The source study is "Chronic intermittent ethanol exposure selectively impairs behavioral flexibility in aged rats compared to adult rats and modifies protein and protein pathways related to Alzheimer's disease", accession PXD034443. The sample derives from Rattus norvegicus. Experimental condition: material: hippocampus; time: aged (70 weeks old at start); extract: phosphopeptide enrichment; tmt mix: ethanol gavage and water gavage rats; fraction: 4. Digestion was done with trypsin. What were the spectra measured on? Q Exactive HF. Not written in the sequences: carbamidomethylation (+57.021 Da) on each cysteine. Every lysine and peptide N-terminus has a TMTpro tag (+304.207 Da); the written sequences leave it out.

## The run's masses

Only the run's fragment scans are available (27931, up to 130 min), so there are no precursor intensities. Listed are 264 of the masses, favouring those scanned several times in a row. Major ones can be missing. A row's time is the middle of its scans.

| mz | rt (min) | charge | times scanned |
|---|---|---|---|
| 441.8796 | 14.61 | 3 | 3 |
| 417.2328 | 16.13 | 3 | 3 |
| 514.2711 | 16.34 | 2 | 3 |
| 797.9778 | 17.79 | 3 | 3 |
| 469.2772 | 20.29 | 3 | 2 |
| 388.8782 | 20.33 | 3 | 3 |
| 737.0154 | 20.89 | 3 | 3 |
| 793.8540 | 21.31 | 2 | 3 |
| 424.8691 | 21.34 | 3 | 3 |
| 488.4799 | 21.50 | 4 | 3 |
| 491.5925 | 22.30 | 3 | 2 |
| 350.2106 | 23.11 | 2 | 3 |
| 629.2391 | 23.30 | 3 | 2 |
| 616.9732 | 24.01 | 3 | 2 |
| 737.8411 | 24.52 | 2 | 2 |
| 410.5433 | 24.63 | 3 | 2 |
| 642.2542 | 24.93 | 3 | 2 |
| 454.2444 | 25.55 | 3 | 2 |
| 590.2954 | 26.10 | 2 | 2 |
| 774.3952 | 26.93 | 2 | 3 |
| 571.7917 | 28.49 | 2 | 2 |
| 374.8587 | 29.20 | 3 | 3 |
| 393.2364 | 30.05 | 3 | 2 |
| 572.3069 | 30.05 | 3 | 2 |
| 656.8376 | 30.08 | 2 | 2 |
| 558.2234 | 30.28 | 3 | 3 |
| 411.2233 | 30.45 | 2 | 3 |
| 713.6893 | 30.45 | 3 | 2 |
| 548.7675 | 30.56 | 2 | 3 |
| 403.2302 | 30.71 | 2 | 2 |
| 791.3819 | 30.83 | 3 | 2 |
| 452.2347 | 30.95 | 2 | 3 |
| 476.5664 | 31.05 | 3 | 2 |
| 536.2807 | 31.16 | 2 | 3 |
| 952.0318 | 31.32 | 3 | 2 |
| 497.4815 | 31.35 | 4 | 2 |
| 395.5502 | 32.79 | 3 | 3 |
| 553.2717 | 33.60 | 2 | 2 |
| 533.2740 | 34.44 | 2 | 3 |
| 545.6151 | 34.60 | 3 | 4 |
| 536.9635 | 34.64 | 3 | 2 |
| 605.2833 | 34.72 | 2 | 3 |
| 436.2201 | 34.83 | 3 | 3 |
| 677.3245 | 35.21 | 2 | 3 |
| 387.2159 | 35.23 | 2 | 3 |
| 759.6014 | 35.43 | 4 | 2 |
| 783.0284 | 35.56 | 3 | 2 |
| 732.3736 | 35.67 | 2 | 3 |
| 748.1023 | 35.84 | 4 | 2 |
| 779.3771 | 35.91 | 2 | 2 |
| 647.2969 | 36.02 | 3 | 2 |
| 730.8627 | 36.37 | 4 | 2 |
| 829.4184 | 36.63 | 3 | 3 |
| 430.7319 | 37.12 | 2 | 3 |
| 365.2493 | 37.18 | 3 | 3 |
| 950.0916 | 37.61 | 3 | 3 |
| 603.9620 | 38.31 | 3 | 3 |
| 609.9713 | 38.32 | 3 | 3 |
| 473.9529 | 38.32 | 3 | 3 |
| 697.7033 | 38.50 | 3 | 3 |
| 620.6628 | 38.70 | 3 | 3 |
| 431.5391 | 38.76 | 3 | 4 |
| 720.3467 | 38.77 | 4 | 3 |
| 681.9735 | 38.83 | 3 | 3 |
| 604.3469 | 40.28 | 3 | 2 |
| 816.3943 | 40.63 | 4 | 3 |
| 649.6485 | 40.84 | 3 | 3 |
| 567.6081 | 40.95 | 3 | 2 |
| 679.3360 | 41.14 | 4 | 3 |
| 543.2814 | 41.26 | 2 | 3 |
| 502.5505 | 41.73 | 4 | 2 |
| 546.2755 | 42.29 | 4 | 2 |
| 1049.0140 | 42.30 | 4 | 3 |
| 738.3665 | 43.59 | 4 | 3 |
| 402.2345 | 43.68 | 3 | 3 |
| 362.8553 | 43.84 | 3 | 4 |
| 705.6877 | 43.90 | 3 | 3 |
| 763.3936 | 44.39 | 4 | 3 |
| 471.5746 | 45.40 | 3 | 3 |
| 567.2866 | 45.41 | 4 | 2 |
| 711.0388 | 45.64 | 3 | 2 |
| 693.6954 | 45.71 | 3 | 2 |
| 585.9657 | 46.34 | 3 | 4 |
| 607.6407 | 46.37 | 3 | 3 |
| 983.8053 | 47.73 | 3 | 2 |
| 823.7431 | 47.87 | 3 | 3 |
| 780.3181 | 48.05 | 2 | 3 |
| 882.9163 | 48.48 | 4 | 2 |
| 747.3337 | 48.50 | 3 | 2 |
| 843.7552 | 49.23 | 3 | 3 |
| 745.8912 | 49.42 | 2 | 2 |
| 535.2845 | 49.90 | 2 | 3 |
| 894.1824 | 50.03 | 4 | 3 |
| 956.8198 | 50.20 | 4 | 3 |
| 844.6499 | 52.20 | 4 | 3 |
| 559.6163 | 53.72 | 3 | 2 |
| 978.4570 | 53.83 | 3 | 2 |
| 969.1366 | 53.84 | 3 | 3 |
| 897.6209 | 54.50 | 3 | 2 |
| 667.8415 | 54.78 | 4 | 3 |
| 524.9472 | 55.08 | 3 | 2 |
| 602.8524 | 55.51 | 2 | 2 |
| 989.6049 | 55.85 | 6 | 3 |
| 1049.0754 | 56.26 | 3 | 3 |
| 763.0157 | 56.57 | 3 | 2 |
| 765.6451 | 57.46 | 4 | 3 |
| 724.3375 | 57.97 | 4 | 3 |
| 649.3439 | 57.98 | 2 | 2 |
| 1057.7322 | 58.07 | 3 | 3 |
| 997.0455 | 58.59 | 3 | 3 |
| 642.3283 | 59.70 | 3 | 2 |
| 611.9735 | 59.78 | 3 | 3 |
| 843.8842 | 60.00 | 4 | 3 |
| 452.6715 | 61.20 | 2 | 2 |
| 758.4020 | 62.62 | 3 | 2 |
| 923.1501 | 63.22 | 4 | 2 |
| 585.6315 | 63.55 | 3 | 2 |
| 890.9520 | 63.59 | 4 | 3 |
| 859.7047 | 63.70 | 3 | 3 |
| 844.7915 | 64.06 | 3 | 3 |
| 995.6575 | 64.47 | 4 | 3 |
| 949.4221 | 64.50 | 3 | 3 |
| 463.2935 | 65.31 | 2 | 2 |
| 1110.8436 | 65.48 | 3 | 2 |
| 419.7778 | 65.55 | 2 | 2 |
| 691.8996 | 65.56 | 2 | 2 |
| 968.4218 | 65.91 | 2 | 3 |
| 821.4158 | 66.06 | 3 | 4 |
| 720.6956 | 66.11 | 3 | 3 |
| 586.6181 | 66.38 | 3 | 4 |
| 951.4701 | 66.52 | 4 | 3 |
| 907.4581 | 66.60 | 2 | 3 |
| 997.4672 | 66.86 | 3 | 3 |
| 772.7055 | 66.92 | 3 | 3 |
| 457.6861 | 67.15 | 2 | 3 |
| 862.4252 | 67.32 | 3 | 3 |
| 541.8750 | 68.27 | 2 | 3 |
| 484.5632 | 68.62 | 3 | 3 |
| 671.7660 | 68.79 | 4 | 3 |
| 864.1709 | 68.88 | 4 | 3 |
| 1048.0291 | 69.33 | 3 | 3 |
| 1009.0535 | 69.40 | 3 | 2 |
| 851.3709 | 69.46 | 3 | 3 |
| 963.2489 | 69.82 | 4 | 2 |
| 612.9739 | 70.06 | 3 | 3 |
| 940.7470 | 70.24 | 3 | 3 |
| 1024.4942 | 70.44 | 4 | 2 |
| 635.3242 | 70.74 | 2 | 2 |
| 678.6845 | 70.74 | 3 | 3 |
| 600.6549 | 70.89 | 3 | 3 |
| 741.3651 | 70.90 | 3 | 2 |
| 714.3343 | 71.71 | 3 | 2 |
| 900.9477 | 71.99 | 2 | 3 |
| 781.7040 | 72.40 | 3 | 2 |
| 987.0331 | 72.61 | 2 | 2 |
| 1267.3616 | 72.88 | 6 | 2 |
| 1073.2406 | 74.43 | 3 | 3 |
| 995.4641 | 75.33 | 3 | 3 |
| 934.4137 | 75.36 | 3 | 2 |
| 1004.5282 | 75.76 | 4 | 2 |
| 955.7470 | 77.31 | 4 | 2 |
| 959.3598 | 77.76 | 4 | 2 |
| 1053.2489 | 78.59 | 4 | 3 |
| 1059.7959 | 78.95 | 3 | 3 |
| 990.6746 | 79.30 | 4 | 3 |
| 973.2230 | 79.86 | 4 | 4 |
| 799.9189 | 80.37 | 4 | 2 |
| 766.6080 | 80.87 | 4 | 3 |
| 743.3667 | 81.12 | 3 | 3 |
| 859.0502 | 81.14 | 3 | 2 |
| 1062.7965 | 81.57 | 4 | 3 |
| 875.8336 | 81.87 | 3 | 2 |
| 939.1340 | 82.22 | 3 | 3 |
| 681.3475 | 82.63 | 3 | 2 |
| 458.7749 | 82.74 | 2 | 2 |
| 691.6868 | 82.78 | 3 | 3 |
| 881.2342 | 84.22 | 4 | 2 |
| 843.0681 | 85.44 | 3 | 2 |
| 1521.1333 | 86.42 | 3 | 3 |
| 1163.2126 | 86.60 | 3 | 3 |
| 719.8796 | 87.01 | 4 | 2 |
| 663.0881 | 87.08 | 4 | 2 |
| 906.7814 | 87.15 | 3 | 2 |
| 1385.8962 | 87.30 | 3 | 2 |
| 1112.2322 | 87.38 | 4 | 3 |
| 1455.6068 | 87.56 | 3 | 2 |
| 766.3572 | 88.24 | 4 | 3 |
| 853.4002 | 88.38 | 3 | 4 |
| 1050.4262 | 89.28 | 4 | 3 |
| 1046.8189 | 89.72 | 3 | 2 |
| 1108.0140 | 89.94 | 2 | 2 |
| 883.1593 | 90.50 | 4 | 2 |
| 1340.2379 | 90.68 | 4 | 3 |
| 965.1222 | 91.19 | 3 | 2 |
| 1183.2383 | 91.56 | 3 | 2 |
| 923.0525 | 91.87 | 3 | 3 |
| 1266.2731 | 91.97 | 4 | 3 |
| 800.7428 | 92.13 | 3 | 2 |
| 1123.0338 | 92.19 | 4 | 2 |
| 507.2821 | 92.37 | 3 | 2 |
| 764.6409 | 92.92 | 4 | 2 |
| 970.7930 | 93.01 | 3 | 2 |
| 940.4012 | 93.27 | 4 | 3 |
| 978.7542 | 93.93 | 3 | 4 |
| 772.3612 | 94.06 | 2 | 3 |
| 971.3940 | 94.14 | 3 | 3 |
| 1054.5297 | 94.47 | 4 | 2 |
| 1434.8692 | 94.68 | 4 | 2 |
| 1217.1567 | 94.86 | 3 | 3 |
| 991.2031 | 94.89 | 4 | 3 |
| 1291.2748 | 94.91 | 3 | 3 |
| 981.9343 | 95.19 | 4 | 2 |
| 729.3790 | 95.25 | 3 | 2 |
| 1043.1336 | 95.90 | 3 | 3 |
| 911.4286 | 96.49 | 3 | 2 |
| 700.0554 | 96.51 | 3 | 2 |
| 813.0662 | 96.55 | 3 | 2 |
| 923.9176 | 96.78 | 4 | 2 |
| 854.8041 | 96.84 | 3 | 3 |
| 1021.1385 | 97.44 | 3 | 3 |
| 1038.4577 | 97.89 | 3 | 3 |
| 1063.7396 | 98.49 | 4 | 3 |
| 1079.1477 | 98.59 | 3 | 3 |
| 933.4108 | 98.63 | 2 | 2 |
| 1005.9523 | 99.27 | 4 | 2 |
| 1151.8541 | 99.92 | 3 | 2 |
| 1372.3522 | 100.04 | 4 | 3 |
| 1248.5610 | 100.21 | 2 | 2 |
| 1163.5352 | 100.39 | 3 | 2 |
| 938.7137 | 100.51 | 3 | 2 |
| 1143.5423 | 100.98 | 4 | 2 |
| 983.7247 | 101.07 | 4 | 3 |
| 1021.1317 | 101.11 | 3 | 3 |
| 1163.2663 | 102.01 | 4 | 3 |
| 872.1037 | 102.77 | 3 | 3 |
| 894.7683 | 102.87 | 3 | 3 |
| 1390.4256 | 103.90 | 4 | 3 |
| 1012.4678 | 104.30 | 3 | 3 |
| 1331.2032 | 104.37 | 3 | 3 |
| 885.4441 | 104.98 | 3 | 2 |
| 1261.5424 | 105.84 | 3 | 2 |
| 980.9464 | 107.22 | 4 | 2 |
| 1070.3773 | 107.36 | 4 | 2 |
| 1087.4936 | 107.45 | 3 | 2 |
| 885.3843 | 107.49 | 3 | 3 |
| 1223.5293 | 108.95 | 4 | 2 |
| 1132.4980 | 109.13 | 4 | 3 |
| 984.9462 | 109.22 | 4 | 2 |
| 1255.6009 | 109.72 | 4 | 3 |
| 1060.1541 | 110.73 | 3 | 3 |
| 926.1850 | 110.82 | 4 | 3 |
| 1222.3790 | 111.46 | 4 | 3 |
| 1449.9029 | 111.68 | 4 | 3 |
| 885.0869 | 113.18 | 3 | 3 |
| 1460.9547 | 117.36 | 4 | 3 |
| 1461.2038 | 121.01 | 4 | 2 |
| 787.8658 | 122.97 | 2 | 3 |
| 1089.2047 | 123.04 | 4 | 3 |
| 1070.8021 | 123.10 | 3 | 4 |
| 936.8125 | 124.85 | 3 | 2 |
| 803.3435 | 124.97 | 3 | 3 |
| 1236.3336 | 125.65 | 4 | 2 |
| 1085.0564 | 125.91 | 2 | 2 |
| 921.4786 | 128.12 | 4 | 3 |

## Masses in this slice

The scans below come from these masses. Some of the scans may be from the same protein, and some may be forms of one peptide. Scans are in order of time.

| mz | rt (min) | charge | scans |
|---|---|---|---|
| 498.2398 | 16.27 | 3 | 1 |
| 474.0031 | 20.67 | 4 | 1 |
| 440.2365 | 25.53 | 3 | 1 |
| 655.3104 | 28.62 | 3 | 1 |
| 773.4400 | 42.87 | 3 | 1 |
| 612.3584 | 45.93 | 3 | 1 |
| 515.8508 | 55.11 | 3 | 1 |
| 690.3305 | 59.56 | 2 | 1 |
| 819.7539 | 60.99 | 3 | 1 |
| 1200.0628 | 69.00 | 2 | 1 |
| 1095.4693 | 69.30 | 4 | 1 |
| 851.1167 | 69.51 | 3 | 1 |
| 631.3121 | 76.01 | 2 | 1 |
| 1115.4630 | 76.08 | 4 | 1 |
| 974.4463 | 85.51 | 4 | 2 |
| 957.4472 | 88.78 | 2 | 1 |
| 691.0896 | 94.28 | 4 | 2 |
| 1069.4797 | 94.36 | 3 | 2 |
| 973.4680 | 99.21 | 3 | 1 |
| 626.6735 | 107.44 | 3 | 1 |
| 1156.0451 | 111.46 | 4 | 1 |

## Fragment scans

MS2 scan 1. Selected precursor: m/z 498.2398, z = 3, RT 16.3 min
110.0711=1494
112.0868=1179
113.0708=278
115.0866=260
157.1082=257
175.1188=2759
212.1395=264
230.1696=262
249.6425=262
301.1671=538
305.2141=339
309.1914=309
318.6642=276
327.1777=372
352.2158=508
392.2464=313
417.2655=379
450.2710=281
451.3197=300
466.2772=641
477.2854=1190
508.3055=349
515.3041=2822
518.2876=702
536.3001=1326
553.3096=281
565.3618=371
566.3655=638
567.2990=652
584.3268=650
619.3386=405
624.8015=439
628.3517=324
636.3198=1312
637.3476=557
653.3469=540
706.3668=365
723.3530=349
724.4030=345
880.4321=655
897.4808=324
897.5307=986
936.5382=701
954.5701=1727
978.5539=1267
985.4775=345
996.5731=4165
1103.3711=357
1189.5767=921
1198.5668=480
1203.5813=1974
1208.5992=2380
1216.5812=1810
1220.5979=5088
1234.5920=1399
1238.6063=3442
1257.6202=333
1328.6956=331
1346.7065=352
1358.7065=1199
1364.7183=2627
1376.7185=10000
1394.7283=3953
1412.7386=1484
Annotated peaks:
ion	m/z
y1	175.1188
y4	515.3041
b1	392.2464
b3	536.3001
b4	637.3476
y1-H2O	157.1082
y4-NH3²⁺	249.6425
y5-H3PO4	584.3268
b3-H2O	518.2876
b4-H2O	619.3386
b5-H2O	706.3668
b7-H3PO4	880.4321
a3	508.3055
immonium R-NH3	112.0868
cleaved tag	305.2141
ID: SGSTSSS[+79.9663]PSRR
Reliability: 0.90
Source protein: Delta(14)-sterol reductase LBR (Lbr, O08984)

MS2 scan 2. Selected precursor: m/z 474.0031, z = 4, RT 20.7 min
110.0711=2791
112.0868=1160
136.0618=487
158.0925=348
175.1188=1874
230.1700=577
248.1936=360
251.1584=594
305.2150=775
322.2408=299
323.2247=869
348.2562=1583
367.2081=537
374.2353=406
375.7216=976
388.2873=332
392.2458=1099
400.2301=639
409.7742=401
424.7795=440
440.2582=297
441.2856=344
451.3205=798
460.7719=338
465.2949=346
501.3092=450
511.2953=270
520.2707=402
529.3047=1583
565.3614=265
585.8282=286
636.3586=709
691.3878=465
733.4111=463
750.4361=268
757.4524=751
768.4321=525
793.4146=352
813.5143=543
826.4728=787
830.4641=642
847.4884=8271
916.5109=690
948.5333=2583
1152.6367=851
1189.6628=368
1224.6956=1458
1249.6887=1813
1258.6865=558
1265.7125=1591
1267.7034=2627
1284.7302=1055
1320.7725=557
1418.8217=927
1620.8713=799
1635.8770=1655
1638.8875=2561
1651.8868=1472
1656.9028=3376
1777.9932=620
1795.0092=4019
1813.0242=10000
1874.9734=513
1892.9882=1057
Annotated peaks:
ion	m/z
y1	175.1188
y3	400.2301
y6	750.4361
y6²⁺	375.7216
y7	847.4884
b1	392.2458
b2	529.3047
b5²⁺	440.2582
y1-NH3	158.0925
y5-NH3	636.3586
y6-NH3	733.4111
y6-NH3²⁺	367.2081
y7-NH3	830.4641
y8-H3PO4	916.5109
b2-H2O	511.2953
b6-H3PO4	948.5333
a2	501.3092
p	1892.9882
immonium H	110.0711
immonium R-NH3	112.0868
cleaved tag	305.2150
ID: SHPPRS[+79.9663]PPPRPQR
Reliability: 0.99
Source protein: Leucine-rich repeat and fibronectin type-III domain-containing protein 4 (Lrfn4, D4ABX8)

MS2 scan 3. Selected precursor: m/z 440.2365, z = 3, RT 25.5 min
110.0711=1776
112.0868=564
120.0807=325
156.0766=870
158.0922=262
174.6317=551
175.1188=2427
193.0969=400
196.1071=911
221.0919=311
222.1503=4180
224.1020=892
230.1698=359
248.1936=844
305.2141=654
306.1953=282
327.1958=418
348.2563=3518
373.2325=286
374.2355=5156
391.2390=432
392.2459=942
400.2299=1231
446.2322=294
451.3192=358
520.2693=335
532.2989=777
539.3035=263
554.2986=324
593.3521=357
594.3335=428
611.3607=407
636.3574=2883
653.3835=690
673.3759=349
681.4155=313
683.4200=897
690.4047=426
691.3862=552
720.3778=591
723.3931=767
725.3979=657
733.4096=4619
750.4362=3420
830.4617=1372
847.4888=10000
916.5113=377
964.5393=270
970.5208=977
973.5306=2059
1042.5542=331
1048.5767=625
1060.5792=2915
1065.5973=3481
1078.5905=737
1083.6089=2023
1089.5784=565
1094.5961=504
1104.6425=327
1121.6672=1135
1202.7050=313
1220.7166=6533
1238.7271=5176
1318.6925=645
Against scan 2, this peptide measures about 574.30 Da lighter. Recurring here: scan 2's y1, y3, y6 and y7.
Annotated peaks:
ion	m/z
y1	175.1188
y3	400.2299
y5	653.3835
y5²⁺	327.1958
y6	750.4362
y7	847.4888
y1-NH3	158.0922
y4-NH3	539.3035
y5-NH3	636.3574
y6-NH3	733.4096
y7-NH3	830.4617
p	1318.6925
internal-PPPRPQ	673.3759
immonium R-NH3	112.0868
cleaved tag	305.2141
ID: S[+79.9663]PPPRPQR
Reliability: 0.99
Source protein: Leucine-rich repeat and fibronectin type-III domain-containing protein 4 (Lrfn4, D4ABX8)

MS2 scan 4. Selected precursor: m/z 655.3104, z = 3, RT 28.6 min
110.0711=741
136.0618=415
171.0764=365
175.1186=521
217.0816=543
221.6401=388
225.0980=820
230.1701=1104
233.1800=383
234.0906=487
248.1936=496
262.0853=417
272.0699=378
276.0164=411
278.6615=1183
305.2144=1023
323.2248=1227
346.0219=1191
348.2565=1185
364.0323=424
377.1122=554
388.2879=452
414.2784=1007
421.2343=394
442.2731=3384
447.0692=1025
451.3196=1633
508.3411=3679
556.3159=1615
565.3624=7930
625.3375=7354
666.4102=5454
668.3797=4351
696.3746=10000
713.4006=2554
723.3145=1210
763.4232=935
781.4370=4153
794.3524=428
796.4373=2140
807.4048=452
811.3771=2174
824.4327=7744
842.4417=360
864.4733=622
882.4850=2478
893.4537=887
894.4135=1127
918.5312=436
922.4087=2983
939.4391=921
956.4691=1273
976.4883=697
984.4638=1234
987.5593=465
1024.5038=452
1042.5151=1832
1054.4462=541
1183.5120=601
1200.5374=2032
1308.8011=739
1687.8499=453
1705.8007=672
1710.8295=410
Annotated peaks:
ion	m/z
y1	451.3196
y2	508.3411
y3	565.3624
y4	666.4102
y5	781.4370
y6	882.4850
y7	1042.5151
b1	442.2731
b1²⁺	221.6401
b2	556.3159
b2²⁺	278.6615
b3	723.3145
b4	794.3524
b5	922.4087
y5-H2O	763.4232
y6-H2O	864.4733
y7-H2O	1024.5038
b3-H3PO4	625.3375
b4-H3PO4	696.3746
b5-H3PO4	824.4327
b6-H3PO4	984.4638
b8-H3PO4	1200.5374
a1	414.2784
a5	894.4135
internal-TD	217.0816
internal-CT-CO	234.0906
internal-CT	262.0853
internal-CTD	377.1122
immonium H	110.0711
cleaved tag	305.2144
ID: HNS[+79.9663]AQCTDTGGK
Reliability: 0.99
Source protein: C-type lectin domain family 14 member A (Clec14a, F7FMP6)

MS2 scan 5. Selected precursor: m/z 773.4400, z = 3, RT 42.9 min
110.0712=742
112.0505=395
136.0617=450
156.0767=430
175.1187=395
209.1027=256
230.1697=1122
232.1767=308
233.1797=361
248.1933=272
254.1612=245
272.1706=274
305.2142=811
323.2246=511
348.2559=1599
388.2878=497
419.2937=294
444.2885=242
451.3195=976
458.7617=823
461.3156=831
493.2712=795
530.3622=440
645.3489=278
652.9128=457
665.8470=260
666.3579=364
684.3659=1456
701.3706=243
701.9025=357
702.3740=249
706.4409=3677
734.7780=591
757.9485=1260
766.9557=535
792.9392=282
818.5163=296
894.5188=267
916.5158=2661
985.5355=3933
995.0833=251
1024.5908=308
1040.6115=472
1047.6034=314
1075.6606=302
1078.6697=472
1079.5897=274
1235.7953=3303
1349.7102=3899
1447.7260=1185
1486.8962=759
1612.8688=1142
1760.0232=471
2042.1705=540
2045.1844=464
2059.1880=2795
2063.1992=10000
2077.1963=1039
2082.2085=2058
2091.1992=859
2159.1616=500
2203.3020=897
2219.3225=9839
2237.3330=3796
Annotated peaks:
ion	m/z
y1	451.3195
y4	706.4409
y6	1235.7953
y7²⁺	701.9025
b1	461.3156
b6	916.5158
b6²⁺	458.7617
b9	1612.8688
y7-H3PO4²⁺	652.9128
y12-H3PO4	1760.0232
b7-H3PO4	985.5355
b7-H3PO4²⁺	493.2712
b9-H3PO4²⁺	757.9485
cleaved tag	305.2142
ID: RPAATDS[+79.9663]PKPSAK
Reliability: 0.90
Source protein: MLLT1, super elongation complex subunit (Mllt1, M0R462)

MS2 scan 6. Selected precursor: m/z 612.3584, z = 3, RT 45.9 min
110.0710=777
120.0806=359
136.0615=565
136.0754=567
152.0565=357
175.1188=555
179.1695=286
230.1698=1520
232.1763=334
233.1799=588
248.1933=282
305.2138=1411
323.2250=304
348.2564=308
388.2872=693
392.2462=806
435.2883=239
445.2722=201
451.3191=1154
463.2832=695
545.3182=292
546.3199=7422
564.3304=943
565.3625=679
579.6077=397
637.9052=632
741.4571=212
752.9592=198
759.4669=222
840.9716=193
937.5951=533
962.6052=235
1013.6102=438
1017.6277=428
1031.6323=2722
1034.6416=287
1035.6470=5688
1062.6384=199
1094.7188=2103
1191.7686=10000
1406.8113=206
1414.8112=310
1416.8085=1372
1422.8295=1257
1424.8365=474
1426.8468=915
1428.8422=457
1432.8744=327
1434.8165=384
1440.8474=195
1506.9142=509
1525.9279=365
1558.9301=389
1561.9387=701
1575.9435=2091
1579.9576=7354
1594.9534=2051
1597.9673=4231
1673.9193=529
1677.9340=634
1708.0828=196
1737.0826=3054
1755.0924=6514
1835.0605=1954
Annotated peaks:
ion	m/z
y1	451.3191
y2	565.3625
y4	1094.7188
y5	1191.7686
b1	392.2462
b2	463.2832
y6-H3PO4²⁺	637.9052
b2-H2O	445.2722
b3-H3PO4	546.3199
a2	435.2883
p	1835.0605
internal-PPKN	741.4571
cleaved tag	305.2138
ID: SAT[+79.9663]PPKNK
Reliability: 0.99
Source protein: Delta(14)-sterol reductase LBR (Lbr, O08984)

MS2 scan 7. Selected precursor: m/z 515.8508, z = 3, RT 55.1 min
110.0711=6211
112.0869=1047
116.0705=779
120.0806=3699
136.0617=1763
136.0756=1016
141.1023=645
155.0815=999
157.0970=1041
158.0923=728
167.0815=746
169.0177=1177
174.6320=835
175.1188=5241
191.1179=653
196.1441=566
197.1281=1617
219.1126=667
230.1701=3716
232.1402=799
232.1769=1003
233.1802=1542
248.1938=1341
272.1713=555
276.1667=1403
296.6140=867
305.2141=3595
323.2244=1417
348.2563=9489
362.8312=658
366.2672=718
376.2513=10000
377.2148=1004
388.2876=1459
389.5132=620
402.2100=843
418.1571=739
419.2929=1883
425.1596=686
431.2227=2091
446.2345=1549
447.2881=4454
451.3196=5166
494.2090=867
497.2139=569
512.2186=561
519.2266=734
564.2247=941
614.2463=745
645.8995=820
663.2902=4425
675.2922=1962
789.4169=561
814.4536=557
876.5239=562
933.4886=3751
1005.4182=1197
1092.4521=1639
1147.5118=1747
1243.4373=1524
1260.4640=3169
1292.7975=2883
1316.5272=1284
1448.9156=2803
Annotated peaks: -
ID: no peptide assigned

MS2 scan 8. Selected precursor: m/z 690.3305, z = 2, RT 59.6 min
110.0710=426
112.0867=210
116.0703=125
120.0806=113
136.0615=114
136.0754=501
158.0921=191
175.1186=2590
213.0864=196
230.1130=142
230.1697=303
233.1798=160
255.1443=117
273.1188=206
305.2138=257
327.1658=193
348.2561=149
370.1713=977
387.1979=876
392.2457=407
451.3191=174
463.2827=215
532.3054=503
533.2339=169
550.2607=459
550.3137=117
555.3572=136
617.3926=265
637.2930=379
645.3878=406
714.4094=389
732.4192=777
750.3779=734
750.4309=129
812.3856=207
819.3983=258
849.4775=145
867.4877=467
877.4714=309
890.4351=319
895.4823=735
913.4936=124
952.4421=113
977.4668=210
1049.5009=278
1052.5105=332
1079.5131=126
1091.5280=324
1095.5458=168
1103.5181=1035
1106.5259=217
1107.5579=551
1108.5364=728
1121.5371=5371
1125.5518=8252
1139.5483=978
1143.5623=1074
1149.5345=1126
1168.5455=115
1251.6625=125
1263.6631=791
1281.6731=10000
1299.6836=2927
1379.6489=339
Annotated peaks:
ion	m/z
y1	175.1186
y3	387.1979
y4	550.2607
y5	637.2930
y6	750.3779
b1	392.2457
b2	463.2827
y1-NH3	158.0921
y2-NH3	273.1188
y3-NH3	370.1713
y4-NH3	533.2339
y7-H3PO4	819.3983
y8-H3PO4	890.4351
b3-H3PO4	532.3054
b4-H3PO4	645.3878
b5-H3PO4	732.4192
b5-H2O	812.3856
b6-H3PO4	895.4823
b8-H3PO4	1107.5579
p	1379.6489
immonium R-NH3	112.0867
immonium Y	136.0754
cleaved tag	305.2138
ID: SAS[+79.9663]LSYPDR
Reliability: 0.99
Source protein: Metal transporter CNNM4 (Cnnm4, P0C588)

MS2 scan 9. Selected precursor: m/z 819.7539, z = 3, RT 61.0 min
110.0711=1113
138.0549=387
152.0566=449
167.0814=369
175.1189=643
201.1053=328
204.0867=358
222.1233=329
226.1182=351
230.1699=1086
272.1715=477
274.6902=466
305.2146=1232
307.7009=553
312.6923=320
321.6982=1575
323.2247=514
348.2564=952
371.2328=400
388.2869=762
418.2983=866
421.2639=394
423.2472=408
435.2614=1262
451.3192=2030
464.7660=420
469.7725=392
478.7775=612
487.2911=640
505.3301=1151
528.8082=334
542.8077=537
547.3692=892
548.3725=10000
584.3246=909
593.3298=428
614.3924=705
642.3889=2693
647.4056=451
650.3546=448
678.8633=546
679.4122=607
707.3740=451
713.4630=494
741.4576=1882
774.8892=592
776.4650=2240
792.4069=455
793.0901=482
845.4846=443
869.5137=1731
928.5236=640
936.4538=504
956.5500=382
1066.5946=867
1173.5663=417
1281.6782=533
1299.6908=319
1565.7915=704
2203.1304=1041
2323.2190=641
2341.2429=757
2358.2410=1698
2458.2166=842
Annotated peaks:
ion	m/z
y1	451.3192
y2	548.3725
y2²⁺	274.6902
y3	679.4122
y4	776.4650
b1	418.2983
b2	505.3301
b3	642.3889
b3²⁺	321.6982
b4	741.4576
b4²⁺	371.2328
b5	869.5137
b5²⁺	435.2614
b6	956.5500
b6²⁺	478.7775
b7²⁺	542.8077
b8²⁺	593.3298
b9	1299.6908
b9²⁺	650.3546
b10²⁺	678.8633
b11²⁺	707.3740
y5-H3PO4	845.4846
y5-H3PO4²⁺	423.2472
b3-H2O²⁺	312.6923
b6-H2O²⁺	469.7725
b7-H2O	1066.5946
b8-H2O²⁺	584.3246
b9-H2O	1281.6782
b13-H3PO4²⁺	792.4069
a3	614.3924
a4	713.4630
immonium H	110.0711
cleaved tag	305.2146
ID: LSHVQSQTNGGTS[+79.9663]PMPK
Reliability: 0.98
Source protein: Leucine-rich repeat and fibronectin type-III domain-containing protein 4 (Lrfn4, D4ABX8)

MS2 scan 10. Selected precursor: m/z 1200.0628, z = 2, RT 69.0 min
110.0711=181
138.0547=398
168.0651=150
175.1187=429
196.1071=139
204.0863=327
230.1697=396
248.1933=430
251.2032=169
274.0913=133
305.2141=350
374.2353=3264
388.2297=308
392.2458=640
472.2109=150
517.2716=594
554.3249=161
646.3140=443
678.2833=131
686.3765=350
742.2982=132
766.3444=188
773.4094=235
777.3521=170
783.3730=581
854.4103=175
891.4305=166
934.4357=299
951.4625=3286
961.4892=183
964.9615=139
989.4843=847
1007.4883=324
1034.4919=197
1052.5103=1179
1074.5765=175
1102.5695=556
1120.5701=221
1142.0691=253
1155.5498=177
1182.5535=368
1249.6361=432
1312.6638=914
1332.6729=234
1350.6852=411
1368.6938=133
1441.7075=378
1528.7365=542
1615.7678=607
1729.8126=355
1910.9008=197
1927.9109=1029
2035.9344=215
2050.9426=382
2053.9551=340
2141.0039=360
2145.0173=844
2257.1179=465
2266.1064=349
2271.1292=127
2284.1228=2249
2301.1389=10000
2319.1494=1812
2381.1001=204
Annotated peaks:
ion	m/z
y1	175.1187
y3	388.2297
y4	517.2716
y5	646.3140
y6	783.3730
y7	854.4103
y8	951.4625
y9	1052.5103
y11	1312.6638
y12	1441.7075
y13	1528.7365
y14	1615.7678
y15	1729.8126
y17	1927.9109
b1	472.2109
y8-NH3	934.4357
y9-H2O	1034.4919
y17-NH3	1910.9008
b4-H3PO4	686.3765
b4-H2O	766.3444
b5-H3PO4	773.4094
b7-H3PO4	989.4843
b8-H3PO4	1102.5695
b9-H3PO4	1249.6361
b10-H3PO4	1350.6852
internal-PAHEEN	678.2833
immonium H	110.0711
cleaved tag	305.2141
ID: S[+79.9663]PTNSSEIFTPAHEENVR
Reliability: 0.99
Source protein: Mapk-regulated corepressor-interacting protein 1 (Mcrip1, B0BN72)

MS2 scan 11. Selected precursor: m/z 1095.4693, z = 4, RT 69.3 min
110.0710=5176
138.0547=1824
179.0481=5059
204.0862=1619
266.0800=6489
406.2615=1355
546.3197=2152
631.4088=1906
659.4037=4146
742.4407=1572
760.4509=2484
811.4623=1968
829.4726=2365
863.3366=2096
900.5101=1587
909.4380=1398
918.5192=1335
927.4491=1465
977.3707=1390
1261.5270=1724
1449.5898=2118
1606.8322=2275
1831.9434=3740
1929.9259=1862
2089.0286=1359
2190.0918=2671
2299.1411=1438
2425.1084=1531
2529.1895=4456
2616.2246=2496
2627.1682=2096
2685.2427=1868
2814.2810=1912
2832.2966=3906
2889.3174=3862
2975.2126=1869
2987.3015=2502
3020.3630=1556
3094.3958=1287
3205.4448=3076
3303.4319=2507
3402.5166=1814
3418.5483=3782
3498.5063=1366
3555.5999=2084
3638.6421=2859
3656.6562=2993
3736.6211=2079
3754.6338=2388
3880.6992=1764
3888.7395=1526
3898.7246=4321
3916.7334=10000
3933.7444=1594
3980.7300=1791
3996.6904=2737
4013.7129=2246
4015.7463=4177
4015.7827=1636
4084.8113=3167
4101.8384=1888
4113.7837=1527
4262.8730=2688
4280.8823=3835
Annotated peaks:
ion	m/z
y1	179.0481
y2	266.0800
y7	863.3366
y8	977.3707
y11	1261.5270
y13	1449.5898
y27	2975.2126
b1	406.2615
b16	1929.9259
b20	2425.1084
b22	2627.1682
b26	2987.3015
b29	3303.4319
b33	3754.6338
b36	4113.7837
b3-H3PO4	546.3197
b4-H3PO4	659.4037
b5-H3PO4	760.4509
b6-H2O	927.4491
b7-H3PO4	918.5192
b14-H3PO4	1606.8322
b16-H3PO4	1831.9434
b18-H3PO4	2089.0286
b19-H3PO4	2190.0918
b22-H3PO4	2529.1895
b23-H3PO4	2616.2246
b25-H3PO4	2832.2966
b26-H3PO4	2889.3174
b27-H3PO4	3020.3630
b29-H3PO4	3205.4448
b31-H3PO4	3418.5483
b31-H2O	3498.5063
b32-H3PO4	3555.5999
b33-H3PO4	3656.6562
b33-H2O	3736.6211
b35-H3PO4	3916.7334
b35-H2O	3996.6904
b36-H3PO4	4015.7827
immonium H	110.0710
ID: TAS[+79.9663]LTSASSVDGSRPQPCTHSDSSEGMGQVNHTMEVSC
Reliability: 0.95
Source protein: Protein NDRG4 (Ndrg4, Q9Z2L9)

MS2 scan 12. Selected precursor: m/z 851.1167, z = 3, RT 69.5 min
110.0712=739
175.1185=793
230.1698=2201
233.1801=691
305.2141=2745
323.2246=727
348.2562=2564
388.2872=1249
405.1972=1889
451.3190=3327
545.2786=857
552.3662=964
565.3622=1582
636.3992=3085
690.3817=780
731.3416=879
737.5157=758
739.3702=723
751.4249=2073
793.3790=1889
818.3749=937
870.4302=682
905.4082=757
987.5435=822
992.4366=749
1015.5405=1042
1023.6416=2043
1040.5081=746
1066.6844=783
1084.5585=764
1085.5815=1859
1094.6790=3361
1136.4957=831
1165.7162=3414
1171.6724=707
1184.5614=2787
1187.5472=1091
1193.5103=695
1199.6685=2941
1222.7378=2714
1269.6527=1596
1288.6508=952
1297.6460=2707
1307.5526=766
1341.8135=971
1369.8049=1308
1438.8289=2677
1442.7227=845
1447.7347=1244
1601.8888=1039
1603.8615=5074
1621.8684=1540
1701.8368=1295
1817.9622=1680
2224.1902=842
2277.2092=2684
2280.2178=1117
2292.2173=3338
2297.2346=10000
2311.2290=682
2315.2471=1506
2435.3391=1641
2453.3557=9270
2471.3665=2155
Annotated peaks:
ion	m/z
y1	451.3190
y2	565.3622
y3	636.3992
y4	751.4249
y6	1015.5405
b1	737.5157
b4	1023.6416
b5	1094.6790
b6	1165.7162
b7	1222.7378
b8	1369.8049
y7-H3PO4	1084.5585
y9-H3PO4	1288.6508
b9-H3PO4	1438.8289
b10-H3PO4	1601.8888
b12-H3PO4	1817.9622
a5	1066.6844
a8	1341.8135
cleaved tag	305.2141
ID: KTGQAAGFS[+79.9663]YTDANK
Reliability: 0.95
Source protein: Cytochrome c, somatic (Cycs, P62898)

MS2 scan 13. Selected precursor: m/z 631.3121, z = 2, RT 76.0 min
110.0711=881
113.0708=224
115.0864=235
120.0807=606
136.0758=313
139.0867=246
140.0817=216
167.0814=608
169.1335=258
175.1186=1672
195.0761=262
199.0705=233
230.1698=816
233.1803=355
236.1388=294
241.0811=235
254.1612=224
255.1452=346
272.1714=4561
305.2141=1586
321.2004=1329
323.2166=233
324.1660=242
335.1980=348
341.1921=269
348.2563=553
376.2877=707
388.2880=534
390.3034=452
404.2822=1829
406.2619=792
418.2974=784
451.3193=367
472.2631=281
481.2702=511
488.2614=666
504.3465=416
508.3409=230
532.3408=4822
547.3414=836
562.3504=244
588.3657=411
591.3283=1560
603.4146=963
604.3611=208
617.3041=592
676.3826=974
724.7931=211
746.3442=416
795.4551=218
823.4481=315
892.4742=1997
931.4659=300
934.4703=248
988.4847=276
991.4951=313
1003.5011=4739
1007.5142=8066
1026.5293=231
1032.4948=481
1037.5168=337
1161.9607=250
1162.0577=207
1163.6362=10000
Annotated peaks:
ion	m/z
y1	175.1186
y2	272.1714
b1	418.2974
b2	547.3414
b3	676.3826
b4	823.4481
y2-H2O	254.1612
y2-NH3	255.1452
y3-H3PO4	341.1921
y4-H3PO4	488.2614
y5-H3PO4	617.3041
y6-H3PO4	746.3442
b5-H3PO4	892.4742
a1	390.3034
a4	795.4551
immonium F	120.0807
cleaved tag	305.2141
ID: LEEFS[+79.9663]PR
Reliability: 0.90
Other candidates: IEEFS[+79.9663]PR - 0.10
Leucine and isoleucine cannot be told apart here.
Source protein: Cell adhesion molecule 4 (Cadm4, Q1WIM1)

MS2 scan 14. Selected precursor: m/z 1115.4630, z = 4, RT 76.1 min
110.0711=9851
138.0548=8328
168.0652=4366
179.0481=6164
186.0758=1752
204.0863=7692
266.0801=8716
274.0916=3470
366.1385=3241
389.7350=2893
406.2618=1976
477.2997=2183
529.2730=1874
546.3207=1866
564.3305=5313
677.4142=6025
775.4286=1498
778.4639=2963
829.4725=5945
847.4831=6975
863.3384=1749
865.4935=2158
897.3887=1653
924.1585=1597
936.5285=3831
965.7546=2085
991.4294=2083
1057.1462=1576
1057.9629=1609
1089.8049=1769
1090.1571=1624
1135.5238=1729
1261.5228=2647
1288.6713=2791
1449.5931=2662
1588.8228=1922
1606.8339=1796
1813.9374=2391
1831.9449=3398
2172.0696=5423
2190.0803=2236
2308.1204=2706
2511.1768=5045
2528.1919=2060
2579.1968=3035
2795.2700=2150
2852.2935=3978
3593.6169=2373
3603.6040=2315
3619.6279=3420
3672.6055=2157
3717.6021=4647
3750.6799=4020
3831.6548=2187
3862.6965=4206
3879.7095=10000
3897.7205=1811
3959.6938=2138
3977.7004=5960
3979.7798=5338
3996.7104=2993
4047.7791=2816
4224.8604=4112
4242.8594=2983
Annotated peaks:
ion	m/z
y1	179.0481
y2	266.0801
y7	863.3384
y11	1261.5228
y13	1449.5931
b1	406.2618
b2	477.2997
b3	564.3305
b4	677.4142
b5	778.4639
b6	865.4935
b7	936.5285
b3-H2O	546.3207
b6-H2O	847.4831
b14-H3PO4	1606.8339
b16-H3PO4	1831.9449
b19-H3PO4	2190.0803
b19-H2O²⁺	1135.5238
b35-H3PO4	3996.7104
immonium H	110.0711
ID: TASLTSAS[+79.9663]SVDGSRPQPCTHS[+79.9663]DSSEGMGQVNHTMEVSC
Reliability: 0.15
Other candidates: TASLTSASS[+79.9663]VDGSRPQPCTHS[+79.9663]DSSEGMGQVNHTMEVSC - 0.15; TASLTSAS[+79.9663]SVDGSRPQPCTHSDS[+79.9663]SEGMGQVNHTMEVSC - 0.10; TASLTSASS[+79.9663]VDGSRPQPCTHSDS[+79.9663]SEGMGQVNHTMEVSC - 0.10
The fragments leave the site open.
Source protein: Protein NDRG4 (Ndrg4, Q9Z2L9), if the peptide is right

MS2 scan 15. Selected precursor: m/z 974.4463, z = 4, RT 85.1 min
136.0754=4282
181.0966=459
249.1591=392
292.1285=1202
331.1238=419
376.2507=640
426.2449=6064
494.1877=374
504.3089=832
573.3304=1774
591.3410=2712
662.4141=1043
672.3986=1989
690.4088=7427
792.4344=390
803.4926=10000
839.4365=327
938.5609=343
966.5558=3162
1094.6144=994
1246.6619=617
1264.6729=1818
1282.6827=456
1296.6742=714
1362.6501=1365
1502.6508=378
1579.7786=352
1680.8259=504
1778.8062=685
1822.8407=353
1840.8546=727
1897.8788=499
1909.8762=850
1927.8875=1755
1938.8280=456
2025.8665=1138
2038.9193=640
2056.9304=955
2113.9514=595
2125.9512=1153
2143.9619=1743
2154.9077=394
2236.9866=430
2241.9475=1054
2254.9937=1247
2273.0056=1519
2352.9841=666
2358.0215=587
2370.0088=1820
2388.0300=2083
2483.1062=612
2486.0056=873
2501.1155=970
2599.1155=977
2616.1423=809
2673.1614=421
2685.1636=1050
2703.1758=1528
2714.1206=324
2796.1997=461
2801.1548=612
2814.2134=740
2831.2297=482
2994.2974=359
Annotated peaks:
ion	m/z
y4	426.2449
y13	1362.6501
y17	1778.8062
y18	1938.8280
y19	2025.8665
y20	2154.9077
y21	2241.9475
y23	2486.0056
y25	2714.1206
y26	2801.1548
b1	376.2507
b2	504.3089
b3	591.3410
b4	690.4088
b5	803.4926
b6	966.5558
b7	1094.6144
b9	1296.6742
y8-H3PO4	792.4344
y13-H3PO4	1264.6729
y16-H3PO4	1579.7786
y17-H3PO4	1680.8259
y18-H3PO4	1840.8546
y19-H3PO4	1927.8875
y20-H3PO4	2056.9304
y21-H3PO4	2143.9619
y22-H3PO4	2273.0056
y22-H2O	2352.9841
y23-H3PO4	2388.0300
y24-H3PO4	2501.1155
y25-H3PO4	2616.1423
y26-H3PO4	2703.1758
y28-H3PO4	2994.2974
b3-H2O	573.3304
b4-H2O	672.3986
b24-H2O	2831.2297
a4	662.4141
a6	938.5609
internal-YQ	292.1285
internal-QSD	331.1238
internal-YQSD	494.1877
immonium Y	136.0754
ID: AQSVLYQSDLDESESCTAEDGATSRPLSS[+79.9663]PPGR
Reliability: 0.85
Other candidates: AQSVLYQSDLDESESCTAEDGATSRPLS[+79.9663]SPPGR - 0.10
The fragments leave the site open.
Source protein: Adhesion G protein-coupled receptor L1 (Adgrl1, O88917)

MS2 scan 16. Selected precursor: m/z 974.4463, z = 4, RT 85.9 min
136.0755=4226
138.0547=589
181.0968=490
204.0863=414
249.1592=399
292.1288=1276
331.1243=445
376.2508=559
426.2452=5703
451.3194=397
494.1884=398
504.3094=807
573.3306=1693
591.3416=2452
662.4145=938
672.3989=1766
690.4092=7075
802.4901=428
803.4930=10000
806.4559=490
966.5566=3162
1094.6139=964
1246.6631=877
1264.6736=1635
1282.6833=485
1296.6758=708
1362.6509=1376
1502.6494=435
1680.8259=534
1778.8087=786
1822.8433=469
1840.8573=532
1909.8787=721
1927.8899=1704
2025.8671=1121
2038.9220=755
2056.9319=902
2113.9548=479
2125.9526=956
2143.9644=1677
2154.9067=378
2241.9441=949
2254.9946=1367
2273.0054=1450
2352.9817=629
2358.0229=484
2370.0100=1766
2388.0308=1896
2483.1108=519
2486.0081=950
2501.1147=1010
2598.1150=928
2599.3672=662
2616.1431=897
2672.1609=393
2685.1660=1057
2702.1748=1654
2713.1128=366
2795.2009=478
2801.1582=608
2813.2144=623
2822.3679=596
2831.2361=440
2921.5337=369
Same precursor as scan 15. Shared peaks include scan 15's y4, y13, y17, y19, y20, y21, y23 and y26.
Annotated peaks:
ion	m/z
y4	426.2452
y13	1362.6509
y17	1778.8087
y19	2025.8671
y20	2154.9067
y21	2241.9441
y23	2486.0081
y26	2801.1582
b1	376.2508
b2	504.3094
b3	591.3416
b4	690.4092
b5	803.4930
b6	966.5566
b7	1094.6139
b9	1296.6758
y13-H3PO4	1264.6736
y17-H3PO4	1680.8259
y18-H3PO4	1840.8573
y19-H3PO4	1927.8899
y20-H3PO4	2056.9319
y21-H3PO4	2143.9644
y22-H3PO4	2273.0054
y22-H2O	2352.9817
y23-H3PO4	2388.0308
y24-H3PO4	2501.1147
y25-H3PO4	2616.1431
b3-H2O	573.3306
b4-H2O	672.3989
b24-H2O	2831.2361
a4	662.4145
internal-YQ	292.1288
internal-QSD	331.1243
internal-YQSD	494.1884
immonium Y	136.0755
ID: AQSVLYQSDLDESESCTAEDGATSRPLSS[+79.9663]PPGR
Reliability: 0.85
Other candidates: AQSVLYQSDLDESESCTAEDGATSRPLS[+79.9663]SPPGR - 0.10
The fragments leave the site open.
Source protein: Adhesion G protein-coupled receptor L1 (Adgrl1, O88917)

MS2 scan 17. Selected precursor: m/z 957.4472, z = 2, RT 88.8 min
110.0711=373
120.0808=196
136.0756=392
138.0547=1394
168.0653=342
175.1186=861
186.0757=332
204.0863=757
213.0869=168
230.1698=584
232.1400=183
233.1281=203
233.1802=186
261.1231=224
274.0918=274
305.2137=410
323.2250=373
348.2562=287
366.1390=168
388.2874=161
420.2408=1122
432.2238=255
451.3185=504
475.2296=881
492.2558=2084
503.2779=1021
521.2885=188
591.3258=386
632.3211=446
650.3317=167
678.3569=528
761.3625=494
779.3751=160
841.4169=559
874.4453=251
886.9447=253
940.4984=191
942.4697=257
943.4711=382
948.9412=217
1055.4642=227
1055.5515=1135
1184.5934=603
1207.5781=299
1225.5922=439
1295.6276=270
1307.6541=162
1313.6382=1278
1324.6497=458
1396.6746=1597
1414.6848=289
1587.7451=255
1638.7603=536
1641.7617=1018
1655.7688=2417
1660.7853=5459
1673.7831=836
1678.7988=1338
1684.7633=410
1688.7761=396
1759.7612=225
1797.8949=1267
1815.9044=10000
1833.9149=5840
Annotated peaks:
ion	m/z
y1	175.1186
y2	232.1400
y4	492.2558
y5	591.3258
y6	678.3569
y7	841.4169
y8	942.4697
y9	1055.5515
y10	1184.5934
y11	1313.6382
b1	420.2408
y4-NH3	475.2296
y11-H2O	1295.6276
y12-H3PO4	1396.6746
b2-H3PO4	503.2779
b3-H3PO4	632.3211
b4-H3PO4	761.3625
b5-H3PO4	874.4453
b6-H2O	1055.4642
b8-H3PO4	1225.5922
b9-H3PO4	1324.6497
immonium Y	136.0756
cleaved tag	305.2137
ID: DT[+79.9663]EELTYSVPYGR
Reliability: 0.99
Source protein: Murinoglobulin-1 (Mug1, Q03626) (or a close relative)

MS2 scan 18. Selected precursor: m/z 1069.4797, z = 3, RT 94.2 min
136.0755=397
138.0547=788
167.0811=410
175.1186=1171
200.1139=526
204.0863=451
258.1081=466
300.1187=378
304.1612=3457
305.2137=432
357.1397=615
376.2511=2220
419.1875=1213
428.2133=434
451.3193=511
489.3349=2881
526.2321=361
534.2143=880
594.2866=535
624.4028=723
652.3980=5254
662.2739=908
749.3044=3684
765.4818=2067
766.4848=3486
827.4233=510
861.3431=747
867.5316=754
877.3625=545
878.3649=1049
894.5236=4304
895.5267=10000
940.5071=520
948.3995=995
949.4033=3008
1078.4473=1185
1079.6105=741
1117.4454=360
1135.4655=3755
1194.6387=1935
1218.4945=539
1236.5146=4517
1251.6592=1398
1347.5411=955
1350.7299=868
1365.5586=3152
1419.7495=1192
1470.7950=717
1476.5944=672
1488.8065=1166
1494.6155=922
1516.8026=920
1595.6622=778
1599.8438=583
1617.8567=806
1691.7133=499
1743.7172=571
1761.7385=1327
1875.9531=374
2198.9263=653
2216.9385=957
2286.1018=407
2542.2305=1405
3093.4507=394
Annotated peaks:
ion	m/z
y1	175.1186
y2	304.1612
y3	419.1875
y4	534.2143
y5	662.2739
y6	749.3044
y7	877.3625
y8	948.3995
b1	376.2511
b2	489.3349
b3	652.3980
b4	765.4818
b5	894.5236
y10-NH3	1117.4454
y11-NH3	1218.4945
a3	624.4028
internal-GEA	258.1081
immonium Y	136.0755
cleaved tag	305.2137
ID: ALYLEPS[+79.9663]DGVSPTQETGEAQSQDDER
Reliability: 0.45
Other candidates: ALYLEPSDGVS[+79.9663]PTQETGEAQSQDDER - 0.40; ALYLEPSDGVSPT[+79.9663]QETGEAQSQDDER - 0.05; ALYLEPSDGVSPTQET[+79.9663]GEAQSQDDER - 0.05
The fragments leave the site open.
Source protein: SET binding factor 1 (Sbf1, M0RAP5)

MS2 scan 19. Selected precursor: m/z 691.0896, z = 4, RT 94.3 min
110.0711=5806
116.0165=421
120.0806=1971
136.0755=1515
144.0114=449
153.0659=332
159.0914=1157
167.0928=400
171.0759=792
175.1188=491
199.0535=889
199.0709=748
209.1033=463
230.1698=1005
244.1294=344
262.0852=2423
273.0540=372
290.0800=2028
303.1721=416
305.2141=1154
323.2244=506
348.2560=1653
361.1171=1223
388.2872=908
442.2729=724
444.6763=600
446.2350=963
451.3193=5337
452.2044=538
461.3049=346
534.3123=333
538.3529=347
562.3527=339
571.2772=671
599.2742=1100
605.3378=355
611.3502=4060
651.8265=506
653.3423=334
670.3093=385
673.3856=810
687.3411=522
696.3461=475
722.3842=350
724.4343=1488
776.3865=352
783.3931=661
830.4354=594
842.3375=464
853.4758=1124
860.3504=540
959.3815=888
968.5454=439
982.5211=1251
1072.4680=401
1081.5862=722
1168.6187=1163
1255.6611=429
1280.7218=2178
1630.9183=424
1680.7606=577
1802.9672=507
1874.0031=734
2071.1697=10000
Annotated peaks:
ion	m/z
y1	451.3193
y2	611.3502
y3	724.4343
y4	853.4758
immonium F	120.0806
cleaved tag	305.2141
ID: KT[+79.9663]AS[+79.9663]GFM[+15.9949]LQCELCK
Reliability: 0.80
Source protein: [histone H3]-trimethyl-L-lysine(4) demethylase (Kdm5a, A0A096MJZ8), if the peptide is right

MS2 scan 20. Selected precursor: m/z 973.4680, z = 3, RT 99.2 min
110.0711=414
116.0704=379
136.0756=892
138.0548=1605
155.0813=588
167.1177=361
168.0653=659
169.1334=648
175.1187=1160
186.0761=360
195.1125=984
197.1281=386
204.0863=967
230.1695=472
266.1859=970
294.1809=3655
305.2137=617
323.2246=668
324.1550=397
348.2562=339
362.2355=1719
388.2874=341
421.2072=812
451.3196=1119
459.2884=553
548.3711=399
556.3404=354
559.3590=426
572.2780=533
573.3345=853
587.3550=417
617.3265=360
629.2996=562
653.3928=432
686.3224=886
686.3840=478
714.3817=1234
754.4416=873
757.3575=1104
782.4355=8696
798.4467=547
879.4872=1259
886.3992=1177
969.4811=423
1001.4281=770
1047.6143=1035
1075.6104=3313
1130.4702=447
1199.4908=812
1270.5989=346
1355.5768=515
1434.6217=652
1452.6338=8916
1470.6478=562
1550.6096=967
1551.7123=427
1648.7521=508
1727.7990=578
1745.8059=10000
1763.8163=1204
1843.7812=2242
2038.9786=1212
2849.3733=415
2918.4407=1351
Annotated peaks:
ion	m/z
y1	175.1187
y6	572.2780
y7	629.2996
y8	686.3224
y9	757.3575
y10	886.3992
y11	1001.4281
y12	1130.4702
y16	1550.6096
y19	1843.7812
b1	362.2355
b2	459.2884
b3	556.3404
b4	653.3928
b5	782.4355
b6	879.4872
b8	1075.6104
y13-H3PO4	1199.4908
y15-H3PO4	1355.5768
y16-H3PO4	1452.6338
y17-H3PO4	1551.7123
y18-H3PO4	1648.7521
y19-H3PO4	1745.8059
y22-H3PO4	2038.9786
a5	754.4416
a8	1047.6143
internal-PG	155.0813
internal-PP-CO	167.1177
internal-PV-CO	169.1334
internal-PP	195.1125
internal-PV	197.1281
internal-PPV	294.1809
internal-PPE	324.1550
internal-PPPE	421.2072
internal-PPVPPV	587.3550
internal-PPEPPV	617.3265
cleaved tag	305.2137
ID: GPPPEPPVPPVPGVS[+79.9663]EDEAGGPGGADR
Reliability: 0.99
Source protein: Adhesion G protein-coupled receptor L1 (Adgrl1, O88917)

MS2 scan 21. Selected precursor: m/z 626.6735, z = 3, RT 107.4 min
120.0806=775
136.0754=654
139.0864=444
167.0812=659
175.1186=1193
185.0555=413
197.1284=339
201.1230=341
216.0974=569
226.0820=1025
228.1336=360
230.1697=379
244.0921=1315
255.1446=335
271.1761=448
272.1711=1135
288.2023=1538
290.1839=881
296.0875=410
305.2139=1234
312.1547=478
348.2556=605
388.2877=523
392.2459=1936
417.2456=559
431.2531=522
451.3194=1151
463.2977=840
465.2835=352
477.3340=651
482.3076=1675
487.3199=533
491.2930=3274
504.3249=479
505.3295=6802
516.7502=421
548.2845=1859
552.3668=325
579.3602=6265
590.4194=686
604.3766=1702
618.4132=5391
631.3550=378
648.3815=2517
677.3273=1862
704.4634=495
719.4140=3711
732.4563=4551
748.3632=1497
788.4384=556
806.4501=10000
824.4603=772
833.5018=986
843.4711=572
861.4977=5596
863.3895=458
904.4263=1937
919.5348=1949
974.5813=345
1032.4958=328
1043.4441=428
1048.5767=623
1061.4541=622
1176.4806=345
Annotated peaks:
ion	m/z
y1	175.1186
y2	272.1711
y4	482.3076
y5	579.3602
y5²⁺	290.1839
y8	904.4263
b1	392.2459
b2	505.3295
b3	618.4132
b4	732.4563
b5	861.4977
b6	974.5813
y2-NH3	255.1446
y4-NH3	465.2835
y6-H3PO4	648.3815
y7-H3PO4	719.4140
y8-H3PO4	806.4501
y9-H3PO4	919.5348
y10-H3PO4	1048.5767
b2-H2O	487.3199
a2	477.3340
a3	590.4194
a4	704.4634
a5	833.5018
internal-IS	201.1230
internal-NE-CO	216.0974
internal-NE-H2O	226.0820
internal-IN	228.1336
internal-NE	244.0921
cleaved tag	305.2139
ID: SLINEISAS[+79.9663]PPLPR
Reliability: 0.99
Source protein: Integrin beta-4 (Itgb4, Q64632)

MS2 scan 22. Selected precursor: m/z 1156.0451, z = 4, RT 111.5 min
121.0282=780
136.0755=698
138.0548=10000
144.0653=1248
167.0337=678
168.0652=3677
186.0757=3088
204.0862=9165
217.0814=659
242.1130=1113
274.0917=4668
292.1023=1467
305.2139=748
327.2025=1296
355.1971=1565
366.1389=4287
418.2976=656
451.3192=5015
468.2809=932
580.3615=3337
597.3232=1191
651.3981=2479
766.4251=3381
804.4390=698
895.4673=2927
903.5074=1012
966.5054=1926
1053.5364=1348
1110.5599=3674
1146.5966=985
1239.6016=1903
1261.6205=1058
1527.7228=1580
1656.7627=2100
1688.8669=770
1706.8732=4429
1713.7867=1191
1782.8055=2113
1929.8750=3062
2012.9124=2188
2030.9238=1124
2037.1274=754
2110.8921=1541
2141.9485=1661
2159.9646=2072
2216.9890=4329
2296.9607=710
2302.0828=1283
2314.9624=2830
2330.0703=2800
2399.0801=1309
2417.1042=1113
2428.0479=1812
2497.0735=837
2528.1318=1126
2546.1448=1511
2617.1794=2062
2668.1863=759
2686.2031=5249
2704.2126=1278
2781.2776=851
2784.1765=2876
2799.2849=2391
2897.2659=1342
Annotated peaks:
ion	m/z
y1	451.3192
y2	580.3615
y3	651.3981
y4	766.4251
y5	895.4673
y6	966.5054
y7	1053.5364
y8	1110.5599
y9	1239.6016
y14	1706.8732
b1	418.2976
b4	804.4390
b5	903.5074
b7	1146.5966
b8	1261.6205
b10	1527.7228
b11	1656.7627
b12	1713.7867
b17	2314.9624
b18	2428.0479
y14-H2O	1688.8669
b13-H3PO4	1782.8055
b14-H3PO4	1929.8750
b15-H3PO4	2030.9238
b15-H2O	2110.8921
b16-H3PO4	2159.9646
b17-H3PO4	2216.9890
b17-H2O	2296.9607
b18-H3PO4	2330.0703
b19-H3PO4	2417.1042
b19-H2O	2497.0735
b20-H3PO4	2546.1448
b21-H3PO4	2617.1794
b22-H3PO4	2704.2126
b22-H2O	2784.1765
b23-H2O	2897.2659
internal-SE	217.0814
internal-PSG	242.1130
internal-LPSG	355.1971
internal-PSGLL	468.2809
internal-PSGLLE	597.3232
cleaved tag	305.2139
ID: LEEQVQDDHEEGS[+79.9663]FTEGLSEASLPSGLLEGSAEDAEK
Reliability: 0.80
Other candidates: LEEQVQDDHEEGSFT[+79.9663]EGLSEASLPSGLLEGSAEDAEK - 0.15
The fragments leave the site open.
Source protein: Caveolae-associated protein 2 (Cavin2, Q66H98)

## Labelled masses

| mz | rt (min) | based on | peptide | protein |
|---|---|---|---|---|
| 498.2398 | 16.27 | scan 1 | SGSTSSS[+79.9663]PSRR | Lbr |
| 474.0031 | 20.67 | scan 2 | SHPPRS[+79.9663]PPPRPQR | Lrfn4 |
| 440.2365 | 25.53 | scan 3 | S[+79.9663]PPPRPQR | Lrfn4 |
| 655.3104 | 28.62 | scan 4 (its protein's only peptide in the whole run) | HNS[+79.9663]AQCTDTGGK | Clec14a (rests on one peptide) |
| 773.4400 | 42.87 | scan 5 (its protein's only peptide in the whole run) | RPAATDS[+79.9663]PKPSAK | Mllt1 (rests on one peptide) |
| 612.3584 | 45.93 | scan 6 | SAT[+79.9663]PPKNK | Lbr |
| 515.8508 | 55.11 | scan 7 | unknown | - |
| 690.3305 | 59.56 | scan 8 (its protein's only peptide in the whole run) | SAS[+79.9663]LSYPDR | Cnnm4 (rests on one peptide) |
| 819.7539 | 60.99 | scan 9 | LSHVQSQTNGGTS[+79.9663]PMPK | Lrfn4 |
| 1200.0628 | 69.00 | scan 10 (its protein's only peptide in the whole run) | S[+79.9663]PTNSSEIFTPAHEENVR | Mcrip1 (rests on one peptide) |
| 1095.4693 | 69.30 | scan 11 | TAS[+79.9663]LTSASSVDGSRPQPCTHSDSSEGMGQVNHTMEVSC | Ndrg4 |
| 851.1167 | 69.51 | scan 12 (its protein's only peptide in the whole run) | KTGQAAGFS[+79.9663]YTDANK | Cycs (rests on one peptide) |
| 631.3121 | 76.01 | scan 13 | LEEFS[+79.9663]PR | Cadm4 |
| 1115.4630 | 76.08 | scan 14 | TASLTSAS[+79.9663]SVDGSRPQPCTHS[+79.9663]DSSEGMGQVNHTMEVSC (only a guess) | Ndrg4, if the peptide is right |
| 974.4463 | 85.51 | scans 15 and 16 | AQSVLYQSDLDESESCTAEDGATSRPLSS[+79.9663]PPGR (site uncertain) | Adgrl1 |
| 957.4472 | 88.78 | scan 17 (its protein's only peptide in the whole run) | DT[+79.9663]EELTYSVPYGR | Mug1 (or a close relative) (rests on one peptide) |
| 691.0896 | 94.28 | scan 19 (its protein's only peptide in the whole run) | KT[+79.9663]AS[+79.9663]GFM[+15.9949]LQCELCK (uncertain) | Kdm5a, if the peptide is right (rests on one peptide) |
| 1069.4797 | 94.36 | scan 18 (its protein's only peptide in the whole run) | ALYLEPS[+79.9663]DGVSPTQETGEAQSQDDER (site uncertain) | Sbf1 (rests on one peptide) |
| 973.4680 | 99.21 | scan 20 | GPPPEPPVPPVPGVS[+79.9663]EDEAGGPGGADR | Adgrl1 |
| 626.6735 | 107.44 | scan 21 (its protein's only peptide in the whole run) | SLINEISAS[+79.9663]PPLPR | Itgb4 (rests on one peptide) |
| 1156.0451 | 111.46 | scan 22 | LEEQVQDDHEEGS[+79.9663]FTEGLSEASLPSGLLEGSAEDAEK (site uncertain) | Cavin2 |

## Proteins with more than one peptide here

- Scans 1 and 6: 2 peptides of Delta(14)-sterol reductase LBR (Lbr, O08984). These scans cover residues 65-75 and 147-154 of its 620 residues.
- Scans 2, 3 and 9: 3 peptides of Leucine-rich repeat and fibronectin type-III domain-containing protein 4 (Lrfn4, D4ABX8). These scans cover residues 553-582 of its 636 residues.
- Scans 15, 16 and 20: 2 peptides of Adhesion G protein-coupled receptor L1 (Adgrl1, O88917). These scans cover residues 1345-1371 and 1390-1422 of its 1515 residues.